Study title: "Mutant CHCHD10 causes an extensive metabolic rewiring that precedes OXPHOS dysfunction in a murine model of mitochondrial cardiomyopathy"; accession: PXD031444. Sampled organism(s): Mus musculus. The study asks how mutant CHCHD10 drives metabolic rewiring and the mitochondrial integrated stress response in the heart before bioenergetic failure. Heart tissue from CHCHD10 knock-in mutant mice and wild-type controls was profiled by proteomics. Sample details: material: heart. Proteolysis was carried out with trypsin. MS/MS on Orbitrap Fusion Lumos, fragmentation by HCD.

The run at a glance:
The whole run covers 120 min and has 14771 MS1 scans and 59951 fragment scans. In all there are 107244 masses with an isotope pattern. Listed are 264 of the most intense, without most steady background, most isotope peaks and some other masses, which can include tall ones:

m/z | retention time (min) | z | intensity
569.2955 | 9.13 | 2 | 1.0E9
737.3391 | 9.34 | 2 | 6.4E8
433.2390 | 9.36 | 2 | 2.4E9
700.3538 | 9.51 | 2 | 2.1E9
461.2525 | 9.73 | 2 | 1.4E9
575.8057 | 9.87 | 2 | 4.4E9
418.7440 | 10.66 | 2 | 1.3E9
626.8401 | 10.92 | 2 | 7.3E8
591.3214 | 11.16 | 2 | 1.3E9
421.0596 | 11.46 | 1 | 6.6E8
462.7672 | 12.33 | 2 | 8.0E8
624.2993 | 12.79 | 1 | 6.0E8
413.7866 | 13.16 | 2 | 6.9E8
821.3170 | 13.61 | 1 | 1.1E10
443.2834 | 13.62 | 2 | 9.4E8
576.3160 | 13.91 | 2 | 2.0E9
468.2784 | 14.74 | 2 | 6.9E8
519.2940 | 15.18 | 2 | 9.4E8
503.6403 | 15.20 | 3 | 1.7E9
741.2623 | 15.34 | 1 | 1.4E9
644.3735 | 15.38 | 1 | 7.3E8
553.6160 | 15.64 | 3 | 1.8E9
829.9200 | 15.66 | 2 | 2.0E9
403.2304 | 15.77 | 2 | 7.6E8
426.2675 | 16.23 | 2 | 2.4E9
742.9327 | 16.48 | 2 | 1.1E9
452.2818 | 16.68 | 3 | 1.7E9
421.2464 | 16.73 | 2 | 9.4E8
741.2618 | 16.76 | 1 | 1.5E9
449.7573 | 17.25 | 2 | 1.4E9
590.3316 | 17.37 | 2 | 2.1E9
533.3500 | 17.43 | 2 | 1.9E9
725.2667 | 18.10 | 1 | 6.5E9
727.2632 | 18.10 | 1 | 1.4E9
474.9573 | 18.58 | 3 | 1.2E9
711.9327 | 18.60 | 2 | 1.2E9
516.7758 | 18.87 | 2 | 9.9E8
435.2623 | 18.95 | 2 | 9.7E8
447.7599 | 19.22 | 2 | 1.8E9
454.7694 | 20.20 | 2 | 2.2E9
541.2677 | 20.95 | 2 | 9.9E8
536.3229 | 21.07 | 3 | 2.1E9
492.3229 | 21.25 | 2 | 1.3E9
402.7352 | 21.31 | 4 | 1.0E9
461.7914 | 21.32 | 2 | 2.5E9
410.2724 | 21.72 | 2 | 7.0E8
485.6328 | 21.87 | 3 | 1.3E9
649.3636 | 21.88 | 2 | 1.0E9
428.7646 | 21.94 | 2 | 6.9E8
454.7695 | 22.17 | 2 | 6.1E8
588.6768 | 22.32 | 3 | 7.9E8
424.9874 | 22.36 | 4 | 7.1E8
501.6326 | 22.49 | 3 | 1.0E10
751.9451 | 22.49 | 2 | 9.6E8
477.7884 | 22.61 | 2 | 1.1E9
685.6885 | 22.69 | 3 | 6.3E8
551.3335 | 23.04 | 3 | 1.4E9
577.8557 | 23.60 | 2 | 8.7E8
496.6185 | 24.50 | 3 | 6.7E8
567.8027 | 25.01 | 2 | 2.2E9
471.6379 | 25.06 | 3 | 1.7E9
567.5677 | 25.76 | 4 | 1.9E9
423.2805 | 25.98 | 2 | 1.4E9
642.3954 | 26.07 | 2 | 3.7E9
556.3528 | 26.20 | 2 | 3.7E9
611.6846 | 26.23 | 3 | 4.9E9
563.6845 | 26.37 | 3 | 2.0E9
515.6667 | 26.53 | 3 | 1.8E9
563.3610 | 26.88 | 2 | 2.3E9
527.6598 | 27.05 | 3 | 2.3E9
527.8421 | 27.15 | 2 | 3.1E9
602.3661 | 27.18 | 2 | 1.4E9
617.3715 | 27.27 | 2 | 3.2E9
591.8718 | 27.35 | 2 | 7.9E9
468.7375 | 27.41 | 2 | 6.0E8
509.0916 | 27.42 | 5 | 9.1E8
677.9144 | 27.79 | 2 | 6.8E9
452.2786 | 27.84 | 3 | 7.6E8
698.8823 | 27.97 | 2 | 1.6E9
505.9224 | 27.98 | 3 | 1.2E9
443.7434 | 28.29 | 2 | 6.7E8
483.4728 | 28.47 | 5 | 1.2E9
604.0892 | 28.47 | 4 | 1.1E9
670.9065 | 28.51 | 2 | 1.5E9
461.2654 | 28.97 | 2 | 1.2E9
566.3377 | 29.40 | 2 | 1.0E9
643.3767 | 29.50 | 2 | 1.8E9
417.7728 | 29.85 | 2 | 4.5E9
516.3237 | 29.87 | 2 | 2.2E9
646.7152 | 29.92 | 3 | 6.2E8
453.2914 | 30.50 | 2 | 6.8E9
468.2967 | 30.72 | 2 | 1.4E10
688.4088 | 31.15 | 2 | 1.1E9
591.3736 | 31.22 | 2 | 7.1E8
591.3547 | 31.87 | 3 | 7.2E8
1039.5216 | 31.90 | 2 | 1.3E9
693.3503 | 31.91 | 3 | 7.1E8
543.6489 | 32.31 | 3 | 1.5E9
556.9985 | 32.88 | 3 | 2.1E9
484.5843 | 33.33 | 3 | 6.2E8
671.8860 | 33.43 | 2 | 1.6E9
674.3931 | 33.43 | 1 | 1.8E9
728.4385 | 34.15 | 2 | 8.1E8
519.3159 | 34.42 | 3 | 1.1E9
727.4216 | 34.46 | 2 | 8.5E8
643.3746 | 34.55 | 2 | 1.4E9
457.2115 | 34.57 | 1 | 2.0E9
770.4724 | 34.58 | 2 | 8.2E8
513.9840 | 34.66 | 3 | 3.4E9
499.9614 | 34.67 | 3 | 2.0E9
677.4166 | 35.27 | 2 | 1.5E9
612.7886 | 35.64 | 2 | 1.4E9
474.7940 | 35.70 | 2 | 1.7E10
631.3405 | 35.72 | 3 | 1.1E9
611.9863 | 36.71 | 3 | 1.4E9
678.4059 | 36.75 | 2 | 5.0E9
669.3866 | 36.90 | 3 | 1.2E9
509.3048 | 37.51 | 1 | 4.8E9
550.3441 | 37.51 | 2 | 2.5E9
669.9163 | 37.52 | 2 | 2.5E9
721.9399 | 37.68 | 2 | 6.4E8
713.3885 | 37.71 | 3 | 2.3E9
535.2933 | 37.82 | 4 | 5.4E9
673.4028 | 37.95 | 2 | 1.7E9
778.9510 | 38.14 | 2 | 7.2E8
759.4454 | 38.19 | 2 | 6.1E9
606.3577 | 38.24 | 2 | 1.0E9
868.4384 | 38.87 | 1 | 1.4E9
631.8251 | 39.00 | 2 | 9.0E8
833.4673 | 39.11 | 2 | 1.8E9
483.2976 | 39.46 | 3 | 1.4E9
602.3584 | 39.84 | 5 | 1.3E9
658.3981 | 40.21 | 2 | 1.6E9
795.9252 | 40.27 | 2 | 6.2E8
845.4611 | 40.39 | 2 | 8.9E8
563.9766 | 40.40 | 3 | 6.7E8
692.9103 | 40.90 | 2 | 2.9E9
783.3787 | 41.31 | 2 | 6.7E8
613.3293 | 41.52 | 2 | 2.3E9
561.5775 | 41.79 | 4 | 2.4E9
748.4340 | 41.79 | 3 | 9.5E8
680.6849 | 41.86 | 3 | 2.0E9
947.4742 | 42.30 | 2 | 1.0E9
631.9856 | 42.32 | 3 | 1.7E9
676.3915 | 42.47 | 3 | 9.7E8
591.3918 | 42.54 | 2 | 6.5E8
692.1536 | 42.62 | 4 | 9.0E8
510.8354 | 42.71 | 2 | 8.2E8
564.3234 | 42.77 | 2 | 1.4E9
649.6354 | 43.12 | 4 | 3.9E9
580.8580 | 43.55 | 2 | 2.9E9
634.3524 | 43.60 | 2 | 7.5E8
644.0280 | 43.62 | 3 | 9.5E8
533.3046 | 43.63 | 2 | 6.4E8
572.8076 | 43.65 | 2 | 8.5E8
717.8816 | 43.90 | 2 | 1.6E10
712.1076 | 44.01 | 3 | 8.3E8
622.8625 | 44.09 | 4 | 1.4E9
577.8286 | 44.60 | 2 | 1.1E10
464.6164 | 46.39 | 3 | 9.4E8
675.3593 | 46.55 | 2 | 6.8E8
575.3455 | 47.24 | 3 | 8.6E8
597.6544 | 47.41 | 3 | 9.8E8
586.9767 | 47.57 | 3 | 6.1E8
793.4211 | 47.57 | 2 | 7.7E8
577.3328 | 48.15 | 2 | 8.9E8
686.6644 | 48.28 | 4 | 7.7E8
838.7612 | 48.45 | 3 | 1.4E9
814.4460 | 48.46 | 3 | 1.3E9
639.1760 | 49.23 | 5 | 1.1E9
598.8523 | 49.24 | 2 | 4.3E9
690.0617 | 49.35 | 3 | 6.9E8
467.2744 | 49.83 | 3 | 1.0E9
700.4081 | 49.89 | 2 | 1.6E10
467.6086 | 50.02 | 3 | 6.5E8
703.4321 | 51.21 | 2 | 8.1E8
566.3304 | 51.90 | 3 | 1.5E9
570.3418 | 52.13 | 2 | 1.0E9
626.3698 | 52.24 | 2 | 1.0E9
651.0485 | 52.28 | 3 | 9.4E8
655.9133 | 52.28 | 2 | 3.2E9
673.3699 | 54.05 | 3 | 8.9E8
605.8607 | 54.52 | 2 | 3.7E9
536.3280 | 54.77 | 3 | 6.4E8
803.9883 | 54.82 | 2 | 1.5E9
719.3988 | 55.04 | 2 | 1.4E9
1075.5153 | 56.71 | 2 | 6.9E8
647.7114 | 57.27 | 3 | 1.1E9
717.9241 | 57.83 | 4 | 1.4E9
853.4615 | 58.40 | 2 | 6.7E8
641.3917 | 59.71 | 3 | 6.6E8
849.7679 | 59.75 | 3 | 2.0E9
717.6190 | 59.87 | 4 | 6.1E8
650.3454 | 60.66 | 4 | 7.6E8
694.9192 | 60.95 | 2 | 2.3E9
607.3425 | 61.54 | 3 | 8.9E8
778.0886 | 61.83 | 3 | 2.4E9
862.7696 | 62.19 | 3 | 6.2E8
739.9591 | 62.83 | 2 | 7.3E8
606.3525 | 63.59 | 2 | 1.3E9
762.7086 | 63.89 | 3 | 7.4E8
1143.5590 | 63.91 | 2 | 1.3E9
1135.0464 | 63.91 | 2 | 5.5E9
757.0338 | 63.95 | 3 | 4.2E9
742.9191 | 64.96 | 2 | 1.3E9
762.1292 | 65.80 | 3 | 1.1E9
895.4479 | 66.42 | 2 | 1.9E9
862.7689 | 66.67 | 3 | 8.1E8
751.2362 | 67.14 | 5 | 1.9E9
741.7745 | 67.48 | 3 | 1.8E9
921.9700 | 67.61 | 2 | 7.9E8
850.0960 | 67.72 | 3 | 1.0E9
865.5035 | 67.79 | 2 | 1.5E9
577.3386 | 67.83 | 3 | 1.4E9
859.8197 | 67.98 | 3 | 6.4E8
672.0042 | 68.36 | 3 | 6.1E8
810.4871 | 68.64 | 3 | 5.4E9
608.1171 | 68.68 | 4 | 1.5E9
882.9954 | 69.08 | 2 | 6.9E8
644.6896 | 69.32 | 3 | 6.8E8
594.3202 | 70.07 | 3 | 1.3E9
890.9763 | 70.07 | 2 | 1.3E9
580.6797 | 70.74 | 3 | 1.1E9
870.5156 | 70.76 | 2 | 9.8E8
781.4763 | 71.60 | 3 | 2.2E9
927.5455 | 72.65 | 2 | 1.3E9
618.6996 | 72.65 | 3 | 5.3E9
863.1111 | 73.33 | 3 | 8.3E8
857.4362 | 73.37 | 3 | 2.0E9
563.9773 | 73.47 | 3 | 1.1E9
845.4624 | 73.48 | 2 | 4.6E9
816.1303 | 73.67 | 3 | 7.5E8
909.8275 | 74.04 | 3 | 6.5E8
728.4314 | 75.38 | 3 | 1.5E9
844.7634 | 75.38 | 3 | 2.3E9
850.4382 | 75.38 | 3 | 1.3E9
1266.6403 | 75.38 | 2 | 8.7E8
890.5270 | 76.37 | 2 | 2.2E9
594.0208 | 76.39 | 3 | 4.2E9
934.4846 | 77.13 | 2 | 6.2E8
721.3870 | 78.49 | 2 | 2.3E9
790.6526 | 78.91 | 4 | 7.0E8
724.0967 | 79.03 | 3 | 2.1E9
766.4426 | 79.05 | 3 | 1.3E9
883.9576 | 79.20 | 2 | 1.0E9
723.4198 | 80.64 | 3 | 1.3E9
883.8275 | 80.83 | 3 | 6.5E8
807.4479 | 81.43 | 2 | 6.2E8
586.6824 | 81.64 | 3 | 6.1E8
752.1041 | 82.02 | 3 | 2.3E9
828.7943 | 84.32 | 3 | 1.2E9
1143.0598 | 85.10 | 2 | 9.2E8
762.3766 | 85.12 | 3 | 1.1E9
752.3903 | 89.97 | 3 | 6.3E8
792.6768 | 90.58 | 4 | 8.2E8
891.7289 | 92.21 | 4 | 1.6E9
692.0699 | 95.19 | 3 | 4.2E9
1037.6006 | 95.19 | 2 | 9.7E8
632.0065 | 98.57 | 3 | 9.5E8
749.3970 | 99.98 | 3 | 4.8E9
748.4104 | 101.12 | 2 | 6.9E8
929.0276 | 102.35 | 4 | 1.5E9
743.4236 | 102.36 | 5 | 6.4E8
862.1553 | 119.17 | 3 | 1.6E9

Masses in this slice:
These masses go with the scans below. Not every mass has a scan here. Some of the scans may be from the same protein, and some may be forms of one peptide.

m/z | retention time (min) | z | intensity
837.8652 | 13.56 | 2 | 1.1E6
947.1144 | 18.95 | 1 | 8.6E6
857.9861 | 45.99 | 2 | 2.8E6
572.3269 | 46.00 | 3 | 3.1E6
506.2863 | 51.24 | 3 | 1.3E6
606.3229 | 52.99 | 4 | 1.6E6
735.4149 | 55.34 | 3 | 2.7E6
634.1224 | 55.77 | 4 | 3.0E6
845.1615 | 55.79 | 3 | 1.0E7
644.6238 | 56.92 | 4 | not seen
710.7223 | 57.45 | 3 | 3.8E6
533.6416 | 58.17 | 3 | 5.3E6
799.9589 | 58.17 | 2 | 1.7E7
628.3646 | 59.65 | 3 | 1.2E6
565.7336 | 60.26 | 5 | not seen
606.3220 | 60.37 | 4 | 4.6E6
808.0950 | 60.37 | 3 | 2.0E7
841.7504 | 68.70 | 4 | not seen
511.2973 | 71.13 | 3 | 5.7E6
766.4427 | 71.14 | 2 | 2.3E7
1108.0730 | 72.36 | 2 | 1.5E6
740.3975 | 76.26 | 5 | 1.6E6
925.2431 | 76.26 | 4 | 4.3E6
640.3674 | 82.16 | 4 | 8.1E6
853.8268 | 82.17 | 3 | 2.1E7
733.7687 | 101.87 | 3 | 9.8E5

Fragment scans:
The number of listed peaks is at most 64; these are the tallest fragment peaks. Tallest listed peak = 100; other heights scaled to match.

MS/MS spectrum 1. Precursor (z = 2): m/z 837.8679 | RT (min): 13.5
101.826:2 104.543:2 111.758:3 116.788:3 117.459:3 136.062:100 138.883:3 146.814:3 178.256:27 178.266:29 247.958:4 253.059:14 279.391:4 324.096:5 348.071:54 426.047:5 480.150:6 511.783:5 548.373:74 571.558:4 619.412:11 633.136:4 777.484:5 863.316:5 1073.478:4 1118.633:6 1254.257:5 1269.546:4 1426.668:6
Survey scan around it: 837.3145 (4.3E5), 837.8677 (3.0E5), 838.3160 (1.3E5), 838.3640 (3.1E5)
Fragment assignments: no ion series assigned
Leading candidate: unassigned

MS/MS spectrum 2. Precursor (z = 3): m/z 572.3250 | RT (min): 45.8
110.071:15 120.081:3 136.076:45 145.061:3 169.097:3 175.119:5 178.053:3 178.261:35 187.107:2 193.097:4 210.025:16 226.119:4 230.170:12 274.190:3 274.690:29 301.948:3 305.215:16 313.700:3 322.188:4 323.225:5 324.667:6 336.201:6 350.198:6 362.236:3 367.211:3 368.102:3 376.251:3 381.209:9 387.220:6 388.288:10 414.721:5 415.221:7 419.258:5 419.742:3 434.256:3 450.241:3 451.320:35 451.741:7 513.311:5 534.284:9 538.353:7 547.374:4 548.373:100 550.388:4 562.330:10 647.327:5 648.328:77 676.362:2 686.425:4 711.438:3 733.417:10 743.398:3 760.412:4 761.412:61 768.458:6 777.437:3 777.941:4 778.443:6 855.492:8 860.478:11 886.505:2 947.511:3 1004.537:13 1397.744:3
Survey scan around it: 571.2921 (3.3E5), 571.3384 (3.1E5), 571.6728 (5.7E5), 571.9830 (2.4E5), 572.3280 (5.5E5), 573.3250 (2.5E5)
Fragment assignments:
451.320,y1 +K(tmtpro)
548.373,y2 +P
274.690,y2++
711.438,y3 +Y
768.458,y4 +G
855.492,y5 +S
362.236,b1 +(tmtpro)-G
419.258,b2 +G
534.284,b3 +N(deam)
648.328,b4 +N
761.412,b5 +L
860.478,b6 +V
947.511,b7 +S
1004.537,b8 +G
743.398,b5-H2O
733.417,a5
145.061,int. SG
169.097,int. VS-H2O
187.107,int. VS
136.076,imm Y
305.215,tag ion
Leading candidate: (tmtpro)-GGN(deam)NLVSGYPK(tmtpro)
Match probability: 0.95
Source protein: Hemopexin (Hpx, Q91X72)

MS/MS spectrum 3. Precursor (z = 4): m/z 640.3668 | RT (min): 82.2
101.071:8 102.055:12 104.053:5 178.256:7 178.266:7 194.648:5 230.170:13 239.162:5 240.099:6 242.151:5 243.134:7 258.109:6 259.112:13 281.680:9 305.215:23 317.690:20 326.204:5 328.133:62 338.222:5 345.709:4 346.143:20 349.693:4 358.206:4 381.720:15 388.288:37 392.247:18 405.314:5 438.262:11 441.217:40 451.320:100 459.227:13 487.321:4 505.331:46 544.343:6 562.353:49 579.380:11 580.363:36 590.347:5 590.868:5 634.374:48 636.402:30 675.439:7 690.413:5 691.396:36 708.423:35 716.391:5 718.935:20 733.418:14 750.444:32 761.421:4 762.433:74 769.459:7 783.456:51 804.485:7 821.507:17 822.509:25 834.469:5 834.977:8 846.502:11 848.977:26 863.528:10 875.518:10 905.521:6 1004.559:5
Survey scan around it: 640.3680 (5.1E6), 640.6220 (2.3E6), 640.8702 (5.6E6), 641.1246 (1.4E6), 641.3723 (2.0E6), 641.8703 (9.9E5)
Fragment assignments: no ion series assigned
Leading candidate: none found

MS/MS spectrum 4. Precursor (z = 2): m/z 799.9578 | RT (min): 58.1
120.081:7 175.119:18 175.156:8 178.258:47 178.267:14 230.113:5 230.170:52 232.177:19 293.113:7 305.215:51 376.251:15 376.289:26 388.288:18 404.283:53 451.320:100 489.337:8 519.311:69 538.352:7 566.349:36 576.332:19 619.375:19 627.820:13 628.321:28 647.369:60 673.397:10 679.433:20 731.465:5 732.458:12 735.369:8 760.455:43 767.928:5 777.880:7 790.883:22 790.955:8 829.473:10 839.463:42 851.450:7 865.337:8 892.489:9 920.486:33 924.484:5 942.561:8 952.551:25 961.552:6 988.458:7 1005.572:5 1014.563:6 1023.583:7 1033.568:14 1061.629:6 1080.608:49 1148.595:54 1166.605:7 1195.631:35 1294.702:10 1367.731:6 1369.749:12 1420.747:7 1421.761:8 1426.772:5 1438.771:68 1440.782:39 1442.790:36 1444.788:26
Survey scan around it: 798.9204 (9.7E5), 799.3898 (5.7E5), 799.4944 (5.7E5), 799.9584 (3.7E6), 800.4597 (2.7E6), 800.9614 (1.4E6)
Fragment assignments:
451.320,y1 +K(tmtpro)
566.349,y2 +D
679.433,y3 +L
839.463,y4 +C(cam)
952.551,y5 +L
1023.583,y6 +A
1080.608,y7 +G
1195.631,y8 +D
404.283,b1 +(tmtpro)-V
519.311,b2 +D
576.332,b3 +G
647.369,b4 +A
760.455,b5 +L
920.486,b6 +C(cam)
1033.568,b7 +L
1148.595,b8 +D
1005.572,y6-H2O
376.289,a1
619.375,a4
732.458,a5
892.489,a6
790.955,p-H2O++
305.215,tag ion
Leading candidate: (tmtpro)-VDGALC(cam)LDK(tmtpro)
Match probability: 0.99
Source protein: Hemopexin (Hpx, Q91X72)

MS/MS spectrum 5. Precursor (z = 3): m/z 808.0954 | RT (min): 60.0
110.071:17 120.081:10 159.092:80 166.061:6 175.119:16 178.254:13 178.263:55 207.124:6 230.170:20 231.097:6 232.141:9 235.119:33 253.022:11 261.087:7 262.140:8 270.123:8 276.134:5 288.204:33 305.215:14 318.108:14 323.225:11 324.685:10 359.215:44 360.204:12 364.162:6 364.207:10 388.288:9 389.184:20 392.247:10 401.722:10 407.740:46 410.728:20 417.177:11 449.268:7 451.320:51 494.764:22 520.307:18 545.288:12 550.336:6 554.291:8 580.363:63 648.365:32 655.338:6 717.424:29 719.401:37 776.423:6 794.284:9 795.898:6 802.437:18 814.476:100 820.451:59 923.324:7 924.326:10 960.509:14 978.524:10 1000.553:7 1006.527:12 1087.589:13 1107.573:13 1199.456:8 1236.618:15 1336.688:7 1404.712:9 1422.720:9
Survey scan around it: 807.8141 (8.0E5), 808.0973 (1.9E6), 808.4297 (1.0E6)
Fragment assignments:
451.320,y1 +K(tmtpro)
580.363,y2 +E
717.424,y3 +H
359.215,y3++
814.476,y4 +P
407.740,y4++
1000.553,y5 +W
1087.589,y6 +S
392.247,b1 +(tmtpro)-S
449.268,b2 +G
520.307,b3 +A
648.365,b4 +Q
719.401,b5 +A
820.451,b6 +T
1006.527,b7 +W
1107.573,b8 +T
1236.618,b9 +E
1422.720,b11 +VS
802.437,b6-H2O
1404.712,b11-H2O
207.124,int. PH-CO
231.097,int. TE
235.119,int. PH
364.162,int. PHE
389.184,int. TWT
417.177,int. WTE
110.071,imm H
159.092,imm W
305.215,tag ion
Leading candidate: (tmtpro)-SGAQATWTEVSWPHEK(tmtpro)
Match probability: 0.99
Source protein: Hemopexin (Hpx, Q91X72)

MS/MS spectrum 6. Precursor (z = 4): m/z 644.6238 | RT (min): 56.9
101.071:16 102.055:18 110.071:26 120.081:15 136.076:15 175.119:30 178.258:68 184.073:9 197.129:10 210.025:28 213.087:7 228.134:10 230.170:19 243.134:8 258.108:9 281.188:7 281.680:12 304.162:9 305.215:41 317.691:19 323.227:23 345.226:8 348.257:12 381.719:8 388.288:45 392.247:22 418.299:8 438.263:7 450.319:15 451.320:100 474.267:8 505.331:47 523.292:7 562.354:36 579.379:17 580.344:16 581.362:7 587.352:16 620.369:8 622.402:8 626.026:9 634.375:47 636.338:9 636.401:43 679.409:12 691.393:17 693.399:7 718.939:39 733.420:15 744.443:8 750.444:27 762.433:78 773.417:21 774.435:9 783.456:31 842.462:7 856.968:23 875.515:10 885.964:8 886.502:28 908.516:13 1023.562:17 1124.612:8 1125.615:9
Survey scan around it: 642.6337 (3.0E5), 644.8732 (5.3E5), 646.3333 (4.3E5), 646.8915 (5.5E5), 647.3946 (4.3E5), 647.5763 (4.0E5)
Fragment assignments:
451.320,y1 +K(tmtpro)
579.379,y2 +Q
636.401,y3 +G
750.444,y4 +N
392.247,b1 +(tmtpro)-S
505.331,b2 +I
634.375,b3 +E
762.433,b4 +Q
875.515,b5 +L
718.939,b7++ +EK(tmtpro)
783.456,b8++ +E
856.968,b9++ +M(ox)
562.354,y2-NH3
281.680,y2-NH3++
733.420,y4-NH3
842.462,y9-NH3++
228.134,int. LN
243.134,int. IE
258.108,int. EQ
691.393,int. EK(tmtpro)E
101.071,imm Q
102.055,imm E
305.215,tag ion
Leading candidate: (tmtpro)-SIEQLEK(tmtpro)EM(ox)LNGQK(tmtpro)
Match probability: 0.99
Source protein: Glycerol-3-phosphate dehydrogenase [NAD(+)], cytoplasmic (Gpd1, P13707)

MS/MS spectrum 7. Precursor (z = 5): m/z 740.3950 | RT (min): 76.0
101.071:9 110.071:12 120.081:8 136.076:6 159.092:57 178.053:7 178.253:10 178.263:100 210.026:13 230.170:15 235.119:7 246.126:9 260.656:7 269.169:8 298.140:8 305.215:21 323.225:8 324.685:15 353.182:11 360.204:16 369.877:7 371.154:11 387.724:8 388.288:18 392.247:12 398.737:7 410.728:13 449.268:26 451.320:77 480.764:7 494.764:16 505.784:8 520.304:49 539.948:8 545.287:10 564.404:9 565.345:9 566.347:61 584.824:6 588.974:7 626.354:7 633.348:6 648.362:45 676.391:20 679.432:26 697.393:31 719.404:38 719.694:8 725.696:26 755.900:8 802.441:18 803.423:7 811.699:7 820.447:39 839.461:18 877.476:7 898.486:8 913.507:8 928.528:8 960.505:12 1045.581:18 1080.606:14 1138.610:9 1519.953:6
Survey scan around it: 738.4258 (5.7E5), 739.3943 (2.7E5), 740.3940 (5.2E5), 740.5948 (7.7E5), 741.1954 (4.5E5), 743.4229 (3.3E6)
Relative to scan 5, this peptide measures about 1275.67 Da heavier. Recurring here: scan 5's b1, b2, b3, b4, b5, b6 and y1. Shifted by that mass, divided by the ion's charge: that scan's y4++ to 1045.581 (y13++ here).
Fragment assignments:
451.320,y1 +K(tmtpro)
566.347,y2 +D
679.432,y3 +L
839.461,y4 +C(cam)
1080.606,y7 +GAL
928.528,y11++
1045.581,y13++ +PH
697.393,y13+++
1138.610,y14++ +W
392.247,b1 +(tmtpro)-S
449.268,b2 +G
520.304,b3 +A
648.362,b4 +Q
719.404,b5 +A
820.447,b6 +T
802.441,b6-H2O
803.423,b6-NH3
235.119,int. PH
101.071,imm Q
110.071,imm H
159.092,imm W
305.215,tag ion
Leading candidate: (tmtpro)-SGAQATWTEVSWPHEK(tmtpro)VDGALC(cam)LDK(tmtpro)
Match probability: 0.99
Source protein: Hemopexin (Hpx, Q91X72)

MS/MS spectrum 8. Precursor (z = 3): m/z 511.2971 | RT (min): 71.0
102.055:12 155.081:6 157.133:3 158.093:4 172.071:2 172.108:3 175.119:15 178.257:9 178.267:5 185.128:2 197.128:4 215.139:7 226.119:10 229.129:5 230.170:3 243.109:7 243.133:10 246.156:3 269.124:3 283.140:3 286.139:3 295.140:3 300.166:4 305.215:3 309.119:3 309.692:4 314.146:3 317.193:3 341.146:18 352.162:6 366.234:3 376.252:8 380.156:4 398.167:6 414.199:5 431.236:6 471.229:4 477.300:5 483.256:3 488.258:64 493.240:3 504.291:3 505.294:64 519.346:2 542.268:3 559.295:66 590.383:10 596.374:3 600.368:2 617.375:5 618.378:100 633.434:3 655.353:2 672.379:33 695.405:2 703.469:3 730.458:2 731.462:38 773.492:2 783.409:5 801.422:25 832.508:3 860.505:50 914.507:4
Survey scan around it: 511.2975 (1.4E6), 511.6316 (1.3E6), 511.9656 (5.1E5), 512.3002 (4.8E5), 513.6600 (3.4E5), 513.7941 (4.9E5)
Fragment assignments:
175.119,y1 +R
246.156,y2 +A
317.193,y3 +A
431.236,y4 +N
488.258,y5 +G
559.295,y6 +A
672.379,y7 +L
801.422,y8 +E
914.507,y9 +L
376.252,b1 +(tmtpro)-A
505.294,b2 +E
618.378,b3 +I
731.462,b4 +L
860.505,b5 +E
158.093,y1-NH3
229.129,y2-NH3
300.166,y3-NH3
471.229,y5-NH3
542.268,y6-NH3
655.353,y7-NH3
783.409,y8-H2O
600.368,b3-H2O
477.300,a2
590.383,a3
703.469,a4
832.508,a5
157.133,int. LA-CO
172.071,int. GN
185.128,int. LA
215.139,int. EI-CO
243.109,int. AGN
243.133,int. EI
314.146,int. AGNA
102.055,imm E
305.215,tag ion
Leading candidate: (tmtpro)-AEILELAGNAAR
Match probability: 0.99
Source protein: Histone H2A type 1-B (H2ac4, C0HKE1) (or a close relative)

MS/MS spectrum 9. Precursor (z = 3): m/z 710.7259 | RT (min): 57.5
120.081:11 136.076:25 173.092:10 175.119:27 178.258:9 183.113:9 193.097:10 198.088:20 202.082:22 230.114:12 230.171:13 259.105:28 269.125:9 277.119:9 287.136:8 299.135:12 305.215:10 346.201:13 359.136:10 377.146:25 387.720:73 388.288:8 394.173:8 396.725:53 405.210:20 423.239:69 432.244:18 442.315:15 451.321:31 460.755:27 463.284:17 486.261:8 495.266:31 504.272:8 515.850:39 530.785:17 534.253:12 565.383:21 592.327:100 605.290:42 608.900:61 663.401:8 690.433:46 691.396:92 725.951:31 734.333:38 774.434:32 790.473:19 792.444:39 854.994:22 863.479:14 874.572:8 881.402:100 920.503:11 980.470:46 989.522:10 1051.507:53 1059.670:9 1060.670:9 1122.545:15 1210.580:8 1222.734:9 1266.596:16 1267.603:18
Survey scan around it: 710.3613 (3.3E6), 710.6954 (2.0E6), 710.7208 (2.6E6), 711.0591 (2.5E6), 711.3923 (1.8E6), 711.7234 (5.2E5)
Fragment assignments:
451.321,y1 +K(tmtpro)
442.315,y2++ +K(tmtpro)
515.850,y3++ +F
565.383,y4++ +V
608.900,y5++ +S
690.433,y6++ +Y
725.951,y7++ +A
790.473,y8++ +E
854.994,y9++ +E
202.082,b2 +SN
259.105,b3 +G
120.081,imm F
136.076,imm Y
305.215,tag ion
Leading candidate: SNGYEEAYSVFK(tmtpro)K(tmtpro)
Match probability: 0.90
Source protein: Platelet-activating factor acetylhydrolase IB subunit beta (Pafah1b1, P63005)

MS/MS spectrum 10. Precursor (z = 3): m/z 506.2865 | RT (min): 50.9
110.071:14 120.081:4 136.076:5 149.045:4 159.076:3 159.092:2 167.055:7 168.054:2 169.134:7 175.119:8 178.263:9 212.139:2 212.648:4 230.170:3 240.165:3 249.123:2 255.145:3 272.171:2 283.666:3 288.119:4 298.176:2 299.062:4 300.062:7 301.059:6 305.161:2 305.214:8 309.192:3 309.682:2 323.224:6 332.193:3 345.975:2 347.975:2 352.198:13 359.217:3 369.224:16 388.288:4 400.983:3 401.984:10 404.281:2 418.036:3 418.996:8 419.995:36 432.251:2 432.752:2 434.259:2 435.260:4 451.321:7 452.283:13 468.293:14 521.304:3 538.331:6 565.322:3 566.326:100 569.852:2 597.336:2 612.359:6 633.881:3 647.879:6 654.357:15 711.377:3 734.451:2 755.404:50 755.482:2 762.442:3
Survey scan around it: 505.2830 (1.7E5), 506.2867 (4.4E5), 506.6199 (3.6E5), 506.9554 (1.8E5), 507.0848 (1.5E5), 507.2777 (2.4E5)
Fragment assignments:
175.119,y1 +R
272.171,y2 +P
369.224,y3 +P
468.293,y4 +V
597.336,y5 +E
654.357,y6 +G
755.404,y7 +T
452.283,b1 +(tmtpro)-F
566.326,b2 +N
762.442,b4 +PV
255.145,y2-NH3
352.198,y3-NH3
538.331,a2
734.451,a4
159.076,int. TG
288.119,int. TGE
298.176,int. PVT
120.081,imm F
305.214,tag ion
Leading candidate: (tmtpro)-FNPVTGEVPPR
Match probability: 0.99
Source protein: Hemopexin (Hpx, Q91X72)

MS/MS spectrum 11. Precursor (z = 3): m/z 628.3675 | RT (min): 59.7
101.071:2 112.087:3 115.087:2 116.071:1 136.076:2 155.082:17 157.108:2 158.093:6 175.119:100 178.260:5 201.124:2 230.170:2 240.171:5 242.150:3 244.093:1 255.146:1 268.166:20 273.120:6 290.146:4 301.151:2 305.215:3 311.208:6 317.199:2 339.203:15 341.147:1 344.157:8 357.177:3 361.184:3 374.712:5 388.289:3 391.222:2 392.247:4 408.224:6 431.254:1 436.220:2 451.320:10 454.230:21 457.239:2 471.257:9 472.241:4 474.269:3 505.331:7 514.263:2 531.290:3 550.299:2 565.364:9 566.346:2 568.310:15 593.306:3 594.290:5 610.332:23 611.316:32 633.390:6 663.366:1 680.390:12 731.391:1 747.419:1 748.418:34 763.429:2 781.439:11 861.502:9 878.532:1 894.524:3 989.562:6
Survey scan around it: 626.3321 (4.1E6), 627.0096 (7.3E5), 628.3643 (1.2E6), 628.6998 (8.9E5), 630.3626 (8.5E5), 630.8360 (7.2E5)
Fragment assignments:
451.320,y1 +K(tmtpro)
565.364,y2 +N
680.390,y3 +N(deam)
781.439,y4 +T
391.222,y4++
894.524,y5 +L
392.247,b1 +(tmtpro)-S
505.331,b2 +L
633.390,b3 +Q
748.418,b4 +D
861.502,b5 +L
989.562,b6 +Q
663.366,y3-NH3
763.429,y4-H2O
731.391,b4-NH3
357.177,int. LQD
101.071,imm Q
305.215,tag ion
Leading candidate: (tmtpro)-SLQDLQLTN(deam)NK(tmtpro)
Match probability: 0.70
Could also be: (tmtpro)-SLQDLQLTNN(deam)K(tmtpro) - 0.20
Same sequence; the site is what is uncertain.
Source protein: Lumican (Lum, P51885)

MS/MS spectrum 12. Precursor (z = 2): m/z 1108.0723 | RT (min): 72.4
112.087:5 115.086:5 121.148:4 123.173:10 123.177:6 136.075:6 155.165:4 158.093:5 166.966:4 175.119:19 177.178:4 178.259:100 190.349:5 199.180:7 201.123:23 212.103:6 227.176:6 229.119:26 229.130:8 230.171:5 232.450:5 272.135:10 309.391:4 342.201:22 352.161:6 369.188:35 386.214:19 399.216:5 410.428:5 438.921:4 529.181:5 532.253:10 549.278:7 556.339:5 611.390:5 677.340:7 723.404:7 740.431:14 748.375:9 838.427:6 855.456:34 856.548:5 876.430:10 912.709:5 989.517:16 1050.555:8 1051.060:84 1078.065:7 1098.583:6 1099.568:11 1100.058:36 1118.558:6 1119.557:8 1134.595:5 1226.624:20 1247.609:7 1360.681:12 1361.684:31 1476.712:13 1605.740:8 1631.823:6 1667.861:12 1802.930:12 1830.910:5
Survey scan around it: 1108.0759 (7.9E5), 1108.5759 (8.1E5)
Fragment assignments:
175.119,y1 +R
386.214,y3 +PN
549.278,y4 +Y
677.340,y5 +Q
748.375,y6 +A
876.430,y7 +Q
989.517,y8 +L
1118.558,y9 +E
1247.609,y10 +E
1360.681,y11 +L
1050.555,y17++
229.119,b2 +DI
342.201,b3 +I
611.390,b5 +LR
740.431,b6 +E
855.456,b7 +D
1226.624,b10 +LEE
158.093,y1-NH3
272.135,y2-NH3
369.188,y3-NH3
532.253,y4-NH3
723.404,b6-NH3
838.427,b7-NH3
201.123,a2
1099.568,p-NH3++
199.180,int. II-CO
212.103,int. PN
227.176,int. II
112.087,imm R-NH3
136.075,imm Y
Leading candidate: DIILREDLEELQAQYPNR
Match probability: 0.99
Source protein: NADH-cytochrome b5 reductase 1 (Cyb5r1, Q9DB73)

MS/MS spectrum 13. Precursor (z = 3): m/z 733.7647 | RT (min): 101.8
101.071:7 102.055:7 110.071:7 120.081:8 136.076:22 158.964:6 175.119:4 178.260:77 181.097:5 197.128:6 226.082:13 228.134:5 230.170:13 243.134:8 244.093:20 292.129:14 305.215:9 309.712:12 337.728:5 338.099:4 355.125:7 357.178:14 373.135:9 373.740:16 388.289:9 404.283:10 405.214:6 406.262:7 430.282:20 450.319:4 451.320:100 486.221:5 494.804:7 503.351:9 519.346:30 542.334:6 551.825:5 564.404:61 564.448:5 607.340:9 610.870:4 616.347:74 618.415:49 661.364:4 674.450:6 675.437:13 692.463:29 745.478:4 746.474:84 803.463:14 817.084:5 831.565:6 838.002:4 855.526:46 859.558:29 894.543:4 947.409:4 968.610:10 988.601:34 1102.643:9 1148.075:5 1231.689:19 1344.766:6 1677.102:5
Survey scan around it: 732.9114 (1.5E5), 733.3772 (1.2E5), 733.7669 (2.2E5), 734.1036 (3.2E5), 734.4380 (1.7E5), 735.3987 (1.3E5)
Fragment assignments:
451.320,y1 +K(tmtpro)
564.404,y2 +I
692.463,y3 +Q
855.526,y4 +Y
968.610,y5 +I
406.262,b1 +(tmtpro)-T
519.346,b2 +I
618.415,b3 +V
746.474,b4 +Q
859.558,b5 +L
988.601,b6 +E
1102.643,b7 +N
1231.689,b8 +E
1344.766,b9 +I
674.450,y3-H2O
675.437,y3-NH3
831.565,a5
226.082,int. EN-H2O
228.134,int. VQ
243.134,int. LE
244.093,int. EN
292.129,int. YQ
355.125,int. ENE-H2O
357.178,int. LEN
373.135,int. ENE
405.214,int. IYQ
486.221,int. LENE
101.071,imm Q
102.055,imm E
136.076,imm Y
305.215,tag ion
Leading candidate: (tmtpro)-TIVQLENEIYQIK(tmtpro)
Match probability: 0.90
Source protein: Pre-mRNA-splicing factor SPF27 (Bcas2, Q9D287)

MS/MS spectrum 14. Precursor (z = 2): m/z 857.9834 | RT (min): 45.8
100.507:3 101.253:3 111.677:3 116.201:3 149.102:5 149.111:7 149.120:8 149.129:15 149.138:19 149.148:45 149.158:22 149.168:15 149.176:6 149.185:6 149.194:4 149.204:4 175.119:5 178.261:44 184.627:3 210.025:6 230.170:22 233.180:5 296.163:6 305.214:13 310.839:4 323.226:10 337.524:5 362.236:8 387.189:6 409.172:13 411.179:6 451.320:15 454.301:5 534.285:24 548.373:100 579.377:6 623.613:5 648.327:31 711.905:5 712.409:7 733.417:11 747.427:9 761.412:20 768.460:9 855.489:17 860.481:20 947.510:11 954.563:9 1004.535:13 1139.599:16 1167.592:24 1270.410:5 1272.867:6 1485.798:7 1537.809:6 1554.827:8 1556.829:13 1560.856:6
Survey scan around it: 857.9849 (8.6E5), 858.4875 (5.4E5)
Same neutral mass as scan 2, at another charge and at about the same time. Shared peaks include scan 2's b5, b6, b7, b8, y1, y2, y4 and y5.
Fragment assignments:
451.320,y1 +K(tmtpro)
548.373,y2 +P
768.460,y4 +GY
855.489,y5 +S
954.563,y6 +V
362.236,b1 +(tmtpro)-G
534.285,b3 +GN(deam)
648.327,b4 +N
761.412,b5 +L
860.481,b6 +V
947.510,b7 +S
1004.535,b8 +G
1167.592,b9 +Y
733.417,a5
1139.599,a9
305.214,tag ion
Leading candidate: (tmtpro)-GGN(deam)NLVSGYPK(tmtpro)
Match probability: 0.95
Source protein: Hemopexin (Hpx, Q91X72)

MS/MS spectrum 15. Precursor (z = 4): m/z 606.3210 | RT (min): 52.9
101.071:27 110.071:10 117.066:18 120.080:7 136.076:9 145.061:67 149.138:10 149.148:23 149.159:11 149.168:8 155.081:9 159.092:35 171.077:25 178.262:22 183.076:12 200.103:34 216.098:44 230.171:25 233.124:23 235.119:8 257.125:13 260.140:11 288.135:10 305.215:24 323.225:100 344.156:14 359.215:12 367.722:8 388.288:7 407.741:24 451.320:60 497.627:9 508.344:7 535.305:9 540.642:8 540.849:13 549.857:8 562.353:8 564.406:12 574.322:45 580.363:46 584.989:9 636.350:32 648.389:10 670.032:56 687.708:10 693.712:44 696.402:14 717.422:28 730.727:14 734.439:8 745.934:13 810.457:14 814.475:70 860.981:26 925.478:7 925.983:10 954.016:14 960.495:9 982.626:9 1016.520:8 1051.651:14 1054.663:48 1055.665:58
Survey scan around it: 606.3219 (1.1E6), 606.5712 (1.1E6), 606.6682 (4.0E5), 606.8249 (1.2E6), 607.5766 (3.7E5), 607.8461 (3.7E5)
Same neutral mass as scan 5, in a different charge state, but 7 min earlier. Recurring here: that scan's y1, y2, y3, y3++, y4 and y4++.
Fragment assignments:
451.320,y1 +K(tmtpro)
580.363,y2 +E
717.422,y3 +H
359.215,y3++
814.475,y4 +P
407.741,y4++
562.353,y2-H2O
257.125,int. GAQ
101.071,imm Q
110.071,imm H
159.092,imm W
305.215,tag ion
Leading candidate: (tmtpro)-SGAQATWTEVSWPHEK(tmtpro)
Match probability: 0.90
Source protein: Hemopexin (Hpx, Q91X72)

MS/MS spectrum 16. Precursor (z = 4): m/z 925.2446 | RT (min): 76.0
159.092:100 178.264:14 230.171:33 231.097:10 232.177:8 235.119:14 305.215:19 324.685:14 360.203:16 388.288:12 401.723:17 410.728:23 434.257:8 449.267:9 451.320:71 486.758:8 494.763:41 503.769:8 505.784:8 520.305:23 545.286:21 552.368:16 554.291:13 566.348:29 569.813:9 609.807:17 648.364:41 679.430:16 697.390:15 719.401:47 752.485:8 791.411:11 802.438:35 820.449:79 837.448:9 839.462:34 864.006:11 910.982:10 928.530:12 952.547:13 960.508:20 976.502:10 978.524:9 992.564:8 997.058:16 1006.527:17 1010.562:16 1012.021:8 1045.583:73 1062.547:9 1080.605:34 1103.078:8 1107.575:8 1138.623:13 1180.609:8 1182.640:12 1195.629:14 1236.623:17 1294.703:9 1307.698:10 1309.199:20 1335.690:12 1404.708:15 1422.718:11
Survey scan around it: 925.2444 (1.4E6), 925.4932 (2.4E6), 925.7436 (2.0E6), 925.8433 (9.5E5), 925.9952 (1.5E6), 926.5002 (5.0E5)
The same neutral mass as scan 7, at another charge and at about the same time. Shared peaks include that scan's y2, y3, y4, y7, y11++, y13++, y13+++ and y14++.
Fragment assignments:
451.320,y1 +K(tmtpro)
566.348,y2 +D
679.430,y3 +L
839.462,y4 +C(cam)
952.547,y5 +L
1080.605,y7 +GA
1195.629,y8 +D
1294.703,y9 +V
864.006,y10++ +K(tmtpro)
928.530,y11++ +E
997.058,y12++ +H
1045.583,y13++ +P
697.390,y13+++
1138.623,y14++ +W
449.267,b2 +(tmtpro)-SG
520.305,b3 +A
648.364,b4 +Q
719.401,b5 +A
820.449,b6 +T
1006.527,b7 +W
1107.575,b8 +T
1236.623,b9 +E
1335.690,b10 +V
1422.718,b11 +S
802.438,b6-H2O
1404.708,b11-H2O
1307.698,a10
231.097,int. TE
235.119,int. PH
1010.562,int. PHEK(tmtpro)VD
159.092,imm W
305.215,tag ion
Leading candidate: (tmtpro)-SGAQATWTEVSWPHEK(tmtpro)VDGALC(cam)LDK(tmtpro)
Match probability: 0.99
Source protein: Hemopexin (Hpx, Q91X72)

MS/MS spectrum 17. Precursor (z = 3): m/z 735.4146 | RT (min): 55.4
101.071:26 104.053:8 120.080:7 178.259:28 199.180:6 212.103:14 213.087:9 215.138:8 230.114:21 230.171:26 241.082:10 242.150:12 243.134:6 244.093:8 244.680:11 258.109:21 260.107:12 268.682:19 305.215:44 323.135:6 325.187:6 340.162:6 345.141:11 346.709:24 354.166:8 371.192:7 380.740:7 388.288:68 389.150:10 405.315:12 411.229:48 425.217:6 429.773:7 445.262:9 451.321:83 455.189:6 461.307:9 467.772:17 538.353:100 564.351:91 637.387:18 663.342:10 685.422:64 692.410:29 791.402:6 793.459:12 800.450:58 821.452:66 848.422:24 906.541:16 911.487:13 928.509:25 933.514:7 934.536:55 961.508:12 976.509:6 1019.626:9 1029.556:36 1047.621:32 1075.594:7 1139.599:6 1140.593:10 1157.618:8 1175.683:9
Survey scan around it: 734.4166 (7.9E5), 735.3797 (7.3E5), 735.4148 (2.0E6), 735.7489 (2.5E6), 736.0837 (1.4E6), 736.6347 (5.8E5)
Fragment assignments:
451.321,y1 +K(tmtpro)
538.353,y2 +S
685.422,y3 +F
800.450,y4 +D
928.509,y5 +Q
1029.556,y6 +T
1157.618,y7 +Q
564.351,b2 +K(tmtpro)M
692.410,b3 +Q
346.709,b3++
821.452,b4 +E
411.229,b4++
934.536,b5 +L
467.772,b5++
1047.621,b6 +L
1175.683,b7 +Q
911.487,y5-NH3
1139.599,y7-H2O
1140.593,y7-NH3
405.315,a1
793.459,a4
906.541,a5
1019.626,a6
212.103,int. QT-H2O
215.138,int. EL-CO
230.114,int. QT
242.150,int. LQ
243.134,int. EL
244.093,int. QD
258.109,int. QE
260.107,int. MQ
345.141,int. TQD
371.192,int. QEL
389.150,int. MQE
101.071,imm Q
104.053,imm M
120.080,imm F
305.215,tag ion
Leading candidate: K(tmtpro)MQELLQTQDFSK(tmtpro)
Match probability: 0.95
Source protein: EH domain-containing protein 1 (Ehd1, Q9WVK4)

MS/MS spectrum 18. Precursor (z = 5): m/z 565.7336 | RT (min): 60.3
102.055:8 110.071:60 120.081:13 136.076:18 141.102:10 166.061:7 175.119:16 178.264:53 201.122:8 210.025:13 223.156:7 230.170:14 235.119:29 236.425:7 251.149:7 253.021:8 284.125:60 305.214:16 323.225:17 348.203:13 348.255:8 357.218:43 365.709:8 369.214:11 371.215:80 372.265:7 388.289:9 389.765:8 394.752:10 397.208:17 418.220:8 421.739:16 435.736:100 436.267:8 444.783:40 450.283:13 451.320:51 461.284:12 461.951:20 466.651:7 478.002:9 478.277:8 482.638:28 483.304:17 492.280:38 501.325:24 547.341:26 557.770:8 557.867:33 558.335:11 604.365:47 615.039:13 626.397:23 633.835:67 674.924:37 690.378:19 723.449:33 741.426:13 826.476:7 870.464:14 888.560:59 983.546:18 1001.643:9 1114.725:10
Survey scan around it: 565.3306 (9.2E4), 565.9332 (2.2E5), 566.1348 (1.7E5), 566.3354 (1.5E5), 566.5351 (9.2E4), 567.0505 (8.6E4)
Fragment assignments:
175.119,y1 +R
888.560,y5
444.783,y5++
1001.643,y6 +I
501.325,y6++
1114.725,y7 +L
557.867,y7++
626.397,y8++ +H
674.924,y9++ +P
450.283,y9+++
723.449,y10++ +P
482.638,y10+++
547.341,b2 +(tmtpro)-LE
604.365,b3 +G
741.426,b4 +H
371.215,b4++
870.464,b5 +E
435.736,b5++
983.546,b6 +L
492.280,b6++
633.835,b9++ +PAD
690.378,b10++ +L
436.267,y5-NH3++
223.156,int. HL-CO
235.119,int. PH
251.149,int. HL
284.125,int. PAD
348.203,int. PHL
397.208,int. LPAD
461.284,int. PHLI
102.055,imm E
110.071,imm H
305.214,tag ion
Leading candidate: (tmtpro)-LEGHELPADLPPHLIPPSK(tmtpro)R
Match probability: 0.99
Source protein: EH domain-containing protein 1 (Ehd1, Q9WVK4)

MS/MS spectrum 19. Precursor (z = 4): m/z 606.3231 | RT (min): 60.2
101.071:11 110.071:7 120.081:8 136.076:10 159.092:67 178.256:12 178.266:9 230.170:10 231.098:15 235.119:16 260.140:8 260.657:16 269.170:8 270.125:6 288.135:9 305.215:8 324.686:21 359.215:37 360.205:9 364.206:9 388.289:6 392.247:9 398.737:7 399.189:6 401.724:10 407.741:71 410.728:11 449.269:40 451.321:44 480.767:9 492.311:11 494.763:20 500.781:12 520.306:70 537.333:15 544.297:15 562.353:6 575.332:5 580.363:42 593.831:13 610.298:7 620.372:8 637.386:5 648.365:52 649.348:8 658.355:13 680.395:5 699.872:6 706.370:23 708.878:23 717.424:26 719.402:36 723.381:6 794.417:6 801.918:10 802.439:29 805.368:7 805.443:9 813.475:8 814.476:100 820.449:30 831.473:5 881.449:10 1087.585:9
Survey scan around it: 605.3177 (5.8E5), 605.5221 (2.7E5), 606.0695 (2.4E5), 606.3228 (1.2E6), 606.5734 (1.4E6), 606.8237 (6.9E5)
Same neutral mass as scan 5, at another charge and at about the same time. Recurring here: that scan's b6, y1, y2, y3, y3++, y4, y4++ and y6.
Fragment assignments:
451.321,y1 +K(tmtpro)
580.363,y2 +E
717.424,y3 +H
359.215,y3++
814.476,y4 +P
407.741,y4++
500.781,y5++ +W
1087.585,y6 +S
544.297,y6++
593.831,y7++ +V
658.355,y8++ +E
708.878,y9++ +T
801.918,y10++ +W
392.247,b1 +(tmtpro)-S
449.269,b2 +G
520.306,b3 +A
648.365,b4 +Q
719.402,b5 +A
820.449,b6 +T
562.353,y2-H2O
398.737,y4-H2O++
649.348,y8-H2O++
699.872,y9-H2O++
802.439,b6-H2O
492.311,a3
620.372,a4
231.098,int. TE
235.119,int. PH
260.140,int. TW-CO
270.125,int. TW-H2O
288.135,int. TW
101.071,imm Q
110.071,imm H
159.092,imm W
305.215,tag ion
Leading candidate: (tmtpro)-SGAQATWTEVSWPHEK(tmtpro)
Match probability: 0.99
Source protein: Hemopexin (Hpx, Q91X72)

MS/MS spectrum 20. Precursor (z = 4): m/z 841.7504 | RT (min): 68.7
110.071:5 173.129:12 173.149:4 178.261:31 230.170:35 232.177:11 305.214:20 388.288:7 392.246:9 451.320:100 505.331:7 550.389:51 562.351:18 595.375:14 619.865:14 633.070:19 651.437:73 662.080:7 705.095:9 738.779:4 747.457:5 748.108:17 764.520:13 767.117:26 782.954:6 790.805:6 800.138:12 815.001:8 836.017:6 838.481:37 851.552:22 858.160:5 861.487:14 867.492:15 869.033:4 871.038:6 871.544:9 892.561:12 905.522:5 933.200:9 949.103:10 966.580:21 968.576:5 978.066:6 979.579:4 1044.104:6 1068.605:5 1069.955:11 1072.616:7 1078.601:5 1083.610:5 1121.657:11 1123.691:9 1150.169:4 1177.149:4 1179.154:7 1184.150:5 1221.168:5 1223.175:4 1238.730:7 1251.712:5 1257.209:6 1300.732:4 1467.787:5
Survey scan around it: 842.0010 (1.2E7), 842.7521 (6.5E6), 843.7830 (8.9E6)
Fragment assignments:
451.320,y1 +K(tmtpro)
550.389,y2 +V
651.437,y3 +T
764.520,y4 +L
851.552,y5 +S
966.580,y6 +D
1251.712,y9 +EGV
1467.787,y11 +SE
392.246,b1 +(tmtpro)-S
505.331,b2 +I
1123.691,b5 +K(tmtpro)AD
562.351,b5++
1238.730,b6 +D
619.865,b6++
836.017,b7++ +K(tmtpro)
892.561,b8++ +L
595.375,b8+++
949.103,b9++ +I
633.070,b9+++
662.080,b10+++ +S
705.095,b11+++ +E
1121.657,b12++ +E
748.108,b12+++
1150.169,b13++ +G
767.117,b13+++
800.138,b14+++ +V
1257.209,b15++ +D
838.481,b15+++
1300.732,b16++ +S
867.492,b16+++
305.214,tag ion
Leading candidate: (tmtpro)-SIK(tmtpro)ADDK(tmtpro)LISEEGVDSLTVK(tmtpro)
Match probability: 0.99
Source protein: Mitochondrial proton/calcium exchanger protein (Letm1, Q9Z2I0)

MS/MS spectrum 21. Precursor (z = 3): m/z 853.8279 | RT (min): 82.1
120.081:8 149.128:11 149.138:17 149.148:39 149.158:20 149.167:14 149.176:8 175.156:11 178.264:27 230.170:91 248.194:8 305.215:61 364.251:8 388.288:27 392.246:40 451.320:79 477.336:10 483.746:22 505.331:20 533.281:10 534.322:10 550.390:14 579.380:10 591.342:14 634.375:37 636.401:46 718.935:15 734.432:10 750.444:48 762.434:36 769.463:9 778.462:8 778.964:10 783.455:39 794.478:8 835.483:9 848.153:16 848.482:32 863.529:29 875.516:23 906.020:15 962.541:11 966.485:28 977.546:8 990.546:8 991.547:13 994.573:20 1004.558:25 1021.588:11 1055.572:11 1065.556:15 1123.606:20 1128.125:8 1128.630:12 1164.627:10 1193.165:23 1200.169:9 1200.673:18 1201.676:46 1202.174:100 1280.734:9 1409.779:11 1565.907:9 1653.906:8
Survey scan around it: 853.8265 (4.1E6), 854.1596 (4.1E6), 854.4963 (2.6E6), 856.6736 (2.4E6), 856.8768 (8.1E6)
Compared with scan 6, this peptide measures about 16.00 Da lighter. The peaks in common include that scan's b4, b5, b7++, b8++, y1, y2, y3 and y4.
Fragment assignments:
451.320,y1 +K(tmtpro)
579.380,y2 +Q
636.401,y3 +G
750.444,y4 +N
863.529,y5 +L
994.573,y6 +M
1123.606,y7 +E
778.462,y8++ +K(tmtpro)
392.246,b1 +(tmtpro)-S
505.331,b2 +I
634.375,b3 +E
762.434,b4 +Q
875.516,b5 +L
1004.558,b6 +E
718.935,b7++ +K(tmtpro)
1565.907,b8 +E
783.455,b8++
962.541,b11++ +MLN
977.546,y6-NH3
364.251,a1
477.336,a2
848.153,p-NH3+++
305.215,tag ion
778.964,y8++ 13C
848.482,p-NH3+++ 13C
Leading candidate: (tmtpro)-SIEQLEK(tmtpro)EMLNGQK(tmtpro)
Match probability: 0.99
Source protein: Glycerol-3-phosphate dehydrogenase [NAD(+)], cytoplasmic (Gpd1, P13707)

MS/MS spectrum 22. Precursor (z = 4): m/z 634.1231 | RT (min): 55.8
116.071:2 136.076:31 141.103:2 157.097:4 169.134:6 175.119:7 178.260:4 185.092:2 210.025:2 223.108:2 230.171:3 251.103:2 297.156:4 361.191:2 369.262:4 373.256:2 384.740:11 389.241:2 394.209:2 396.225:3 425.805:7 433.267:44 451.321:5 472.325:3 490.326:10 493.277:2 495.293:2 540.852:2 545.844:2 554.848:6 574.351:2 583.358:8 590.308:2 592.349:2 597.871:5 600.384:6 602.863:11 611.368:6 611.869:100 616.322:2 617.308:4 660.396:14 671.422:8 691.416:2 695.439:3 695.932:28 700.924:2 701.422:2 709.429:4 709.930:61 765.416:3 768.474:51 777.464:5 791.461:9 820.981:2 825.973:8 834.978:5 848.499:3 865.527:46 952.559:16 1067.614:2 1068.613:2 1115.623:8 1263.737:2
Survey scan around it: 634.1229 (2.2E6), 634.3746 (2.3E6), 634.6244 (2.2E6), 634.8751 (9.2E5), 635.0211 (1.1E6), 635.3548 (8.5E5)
Fragment assignments:
175.119,y1 +R
373.256,y3 +VV
472.325,y4 +V
600.384,y5 +Q
671.422,y6 +A
768.474,y7 +P
384.740,y7++
865.527,y8 +P
433.267,y8++
952.559,y9 +S
1115.623,y10 +Y
369.262,b1++ +(tmtpro)-K(tmtpro)
425.805,b2++ +L
490.326,b3++ +E
554.848,b4++ +E
583.358,b5++ +G
611.869,b6++ +G
660.396,b7++ +P
709.930,b8++ +V
791.461,b9++ +Y
834.978,b10++ +S
848.499,y8-NH3
545.844,b4-H2O++
574.351,b5-H2O++
602.863,b6-H2O++
700.924,b8-H2O++
701.422,b8-NH3++
825.973,b10-H2O++
157.097,int. SP-CO
185.092,int. SP
223.108,int. YS-CO
251.103,int. YS
297.156,int. PAQ
394.209,int. PPAQ
396.225,int. PAQV
493.277,int. PPAQV
495.293,int. PAQVV
592.349,int. PPAQVV
136.076,imm Y
Leading candidate: (tmtpro)-K(tmtpro)LEEGGPVYSPPAQVVVR
Match probability: 0.99
Source protein: Mitochondrial proton/calcium exchanger protein (Letm1, Q9Z2I0)

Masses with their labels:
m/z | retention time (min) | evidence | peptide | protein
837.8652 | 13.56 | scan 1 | unlabelled | -
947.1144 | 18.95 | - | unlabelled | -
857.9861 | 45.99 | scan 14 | (tmtpro)-GGN(deam)NLVSGYPK(tmtpro) | Hpx
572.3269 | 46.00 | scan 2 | (tmtpro)-GGN(deam)NLVSGYPK(tmtpro) | Hpx
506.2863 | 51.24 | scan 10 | (tmtpro)-FNPVTGEVPPR | Hpx
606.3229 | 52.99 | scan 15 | (tmtpro)-SGAQATWTEVSWPHEK(tmtpro) | Hpx
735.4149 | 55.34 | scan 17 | K(tmtpro)MQELLQTQDFSK(tmtpro) | Ehd1
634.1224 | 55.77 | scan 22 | (tmtpro)-K(tmtpro)LEEGGPVYSPPAQVVVR | Letm1
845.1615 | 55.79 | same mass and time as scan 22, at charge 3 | (tmtpro)-K(tmtpro)LEEGGPVYSPPAQVVVR | Letm1
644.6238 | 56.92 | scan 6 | (tmtpro)-SIEQLEK(tmtpro)EM(ox)LNGQK(tmtpro) | Gpd1
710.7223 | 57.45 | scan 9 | SNGYEEAYSVFK(tmtpro)K(tmtpro) | Pafah1b1
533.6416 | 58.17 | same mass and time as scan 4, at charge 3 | (tmtpro)-VDGALC(cam)LDK(tmtpro) | Hpx
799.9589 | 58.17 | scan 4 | (tmtpro)-VDGALC(cam)LDK(tmtpro) | Hpx
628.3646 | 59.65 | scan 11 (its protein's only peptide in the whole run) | (tmtpro)-SLQDLQLTN(deam)NK(tmtpro) (site uncertain) | Lum (rests on one peptide)
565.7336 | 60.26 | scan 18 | (tmtpro)-LEGHELPADLPPHLIPPSK(tmtpro)R | Ehd1
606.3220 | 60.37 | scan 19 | (tmtpro)-SGAQATWTEVSWPHEK(tmtpro) | Hpx
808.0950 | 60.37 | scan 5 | (tmtpro)-SGAQATWTEVSWPHEK(tmtpro) | Hpx
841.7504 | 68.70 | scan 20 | (tmtpro)-SIK(tmtpro)ADDK(tmtpro)LISEEGVDSLTVK(tmtpro) | Letm1
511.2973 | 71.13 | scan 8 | (tmtpro)-AEILELAGNAAR | H2ac4 (or a close relative)
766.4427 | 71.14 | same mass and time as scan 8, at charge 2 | (tmtpro)-AEILELAGNAAR | H2ac4 (or a close relative)
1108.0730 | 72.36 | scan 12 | DIILREDLEELQAQYPNR | Cyb5r1
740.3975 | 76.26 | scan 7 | (tmtpro)-SGAQATWTEVSWPHEK(tmtpro)VDGALC(cam)LDK(tmtpro) | Hpx
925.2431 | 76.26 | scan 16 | (tmtpro)-SGAQATWTEVSWPHEK(tmtpro)VDGALC(cam)LDK(tmtpro) | Hpx
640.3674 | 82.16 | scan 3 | unlabelled | -
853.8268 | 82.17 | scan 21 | (tmtpro)-SIEQLEK(tmtpro)EMLNGQK(tmtpro) | Gpd1
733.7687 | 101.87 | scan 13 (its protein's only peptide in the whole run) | (tmtpro)-TIVQLENEIYQIK(tmtpro) | Bcas2 (rests on one peptide)

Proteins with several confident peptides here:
- Scans 2, 4, 5, 7, 10, 14, 15, 16 and 19: 5 peptides of Hemopexin (Hpx, Q91X72). These scans cover residues 208-218, 331-341 and 385-409 of its 460 residues.
- Scans 17 and 18: 2 peptides of EH domain-containing protein 1 (Ehd1, Q9WVK4). These scans cover residues 358-370 and 512-531 of its 534 residues.
- Scans 20 and 22: 2 peptides of Mitochondrial proton/calcium exchanger protein (Letm1, Q9Z2I0). These scans cover residues 132-149 and 353-372 of its 738 residues.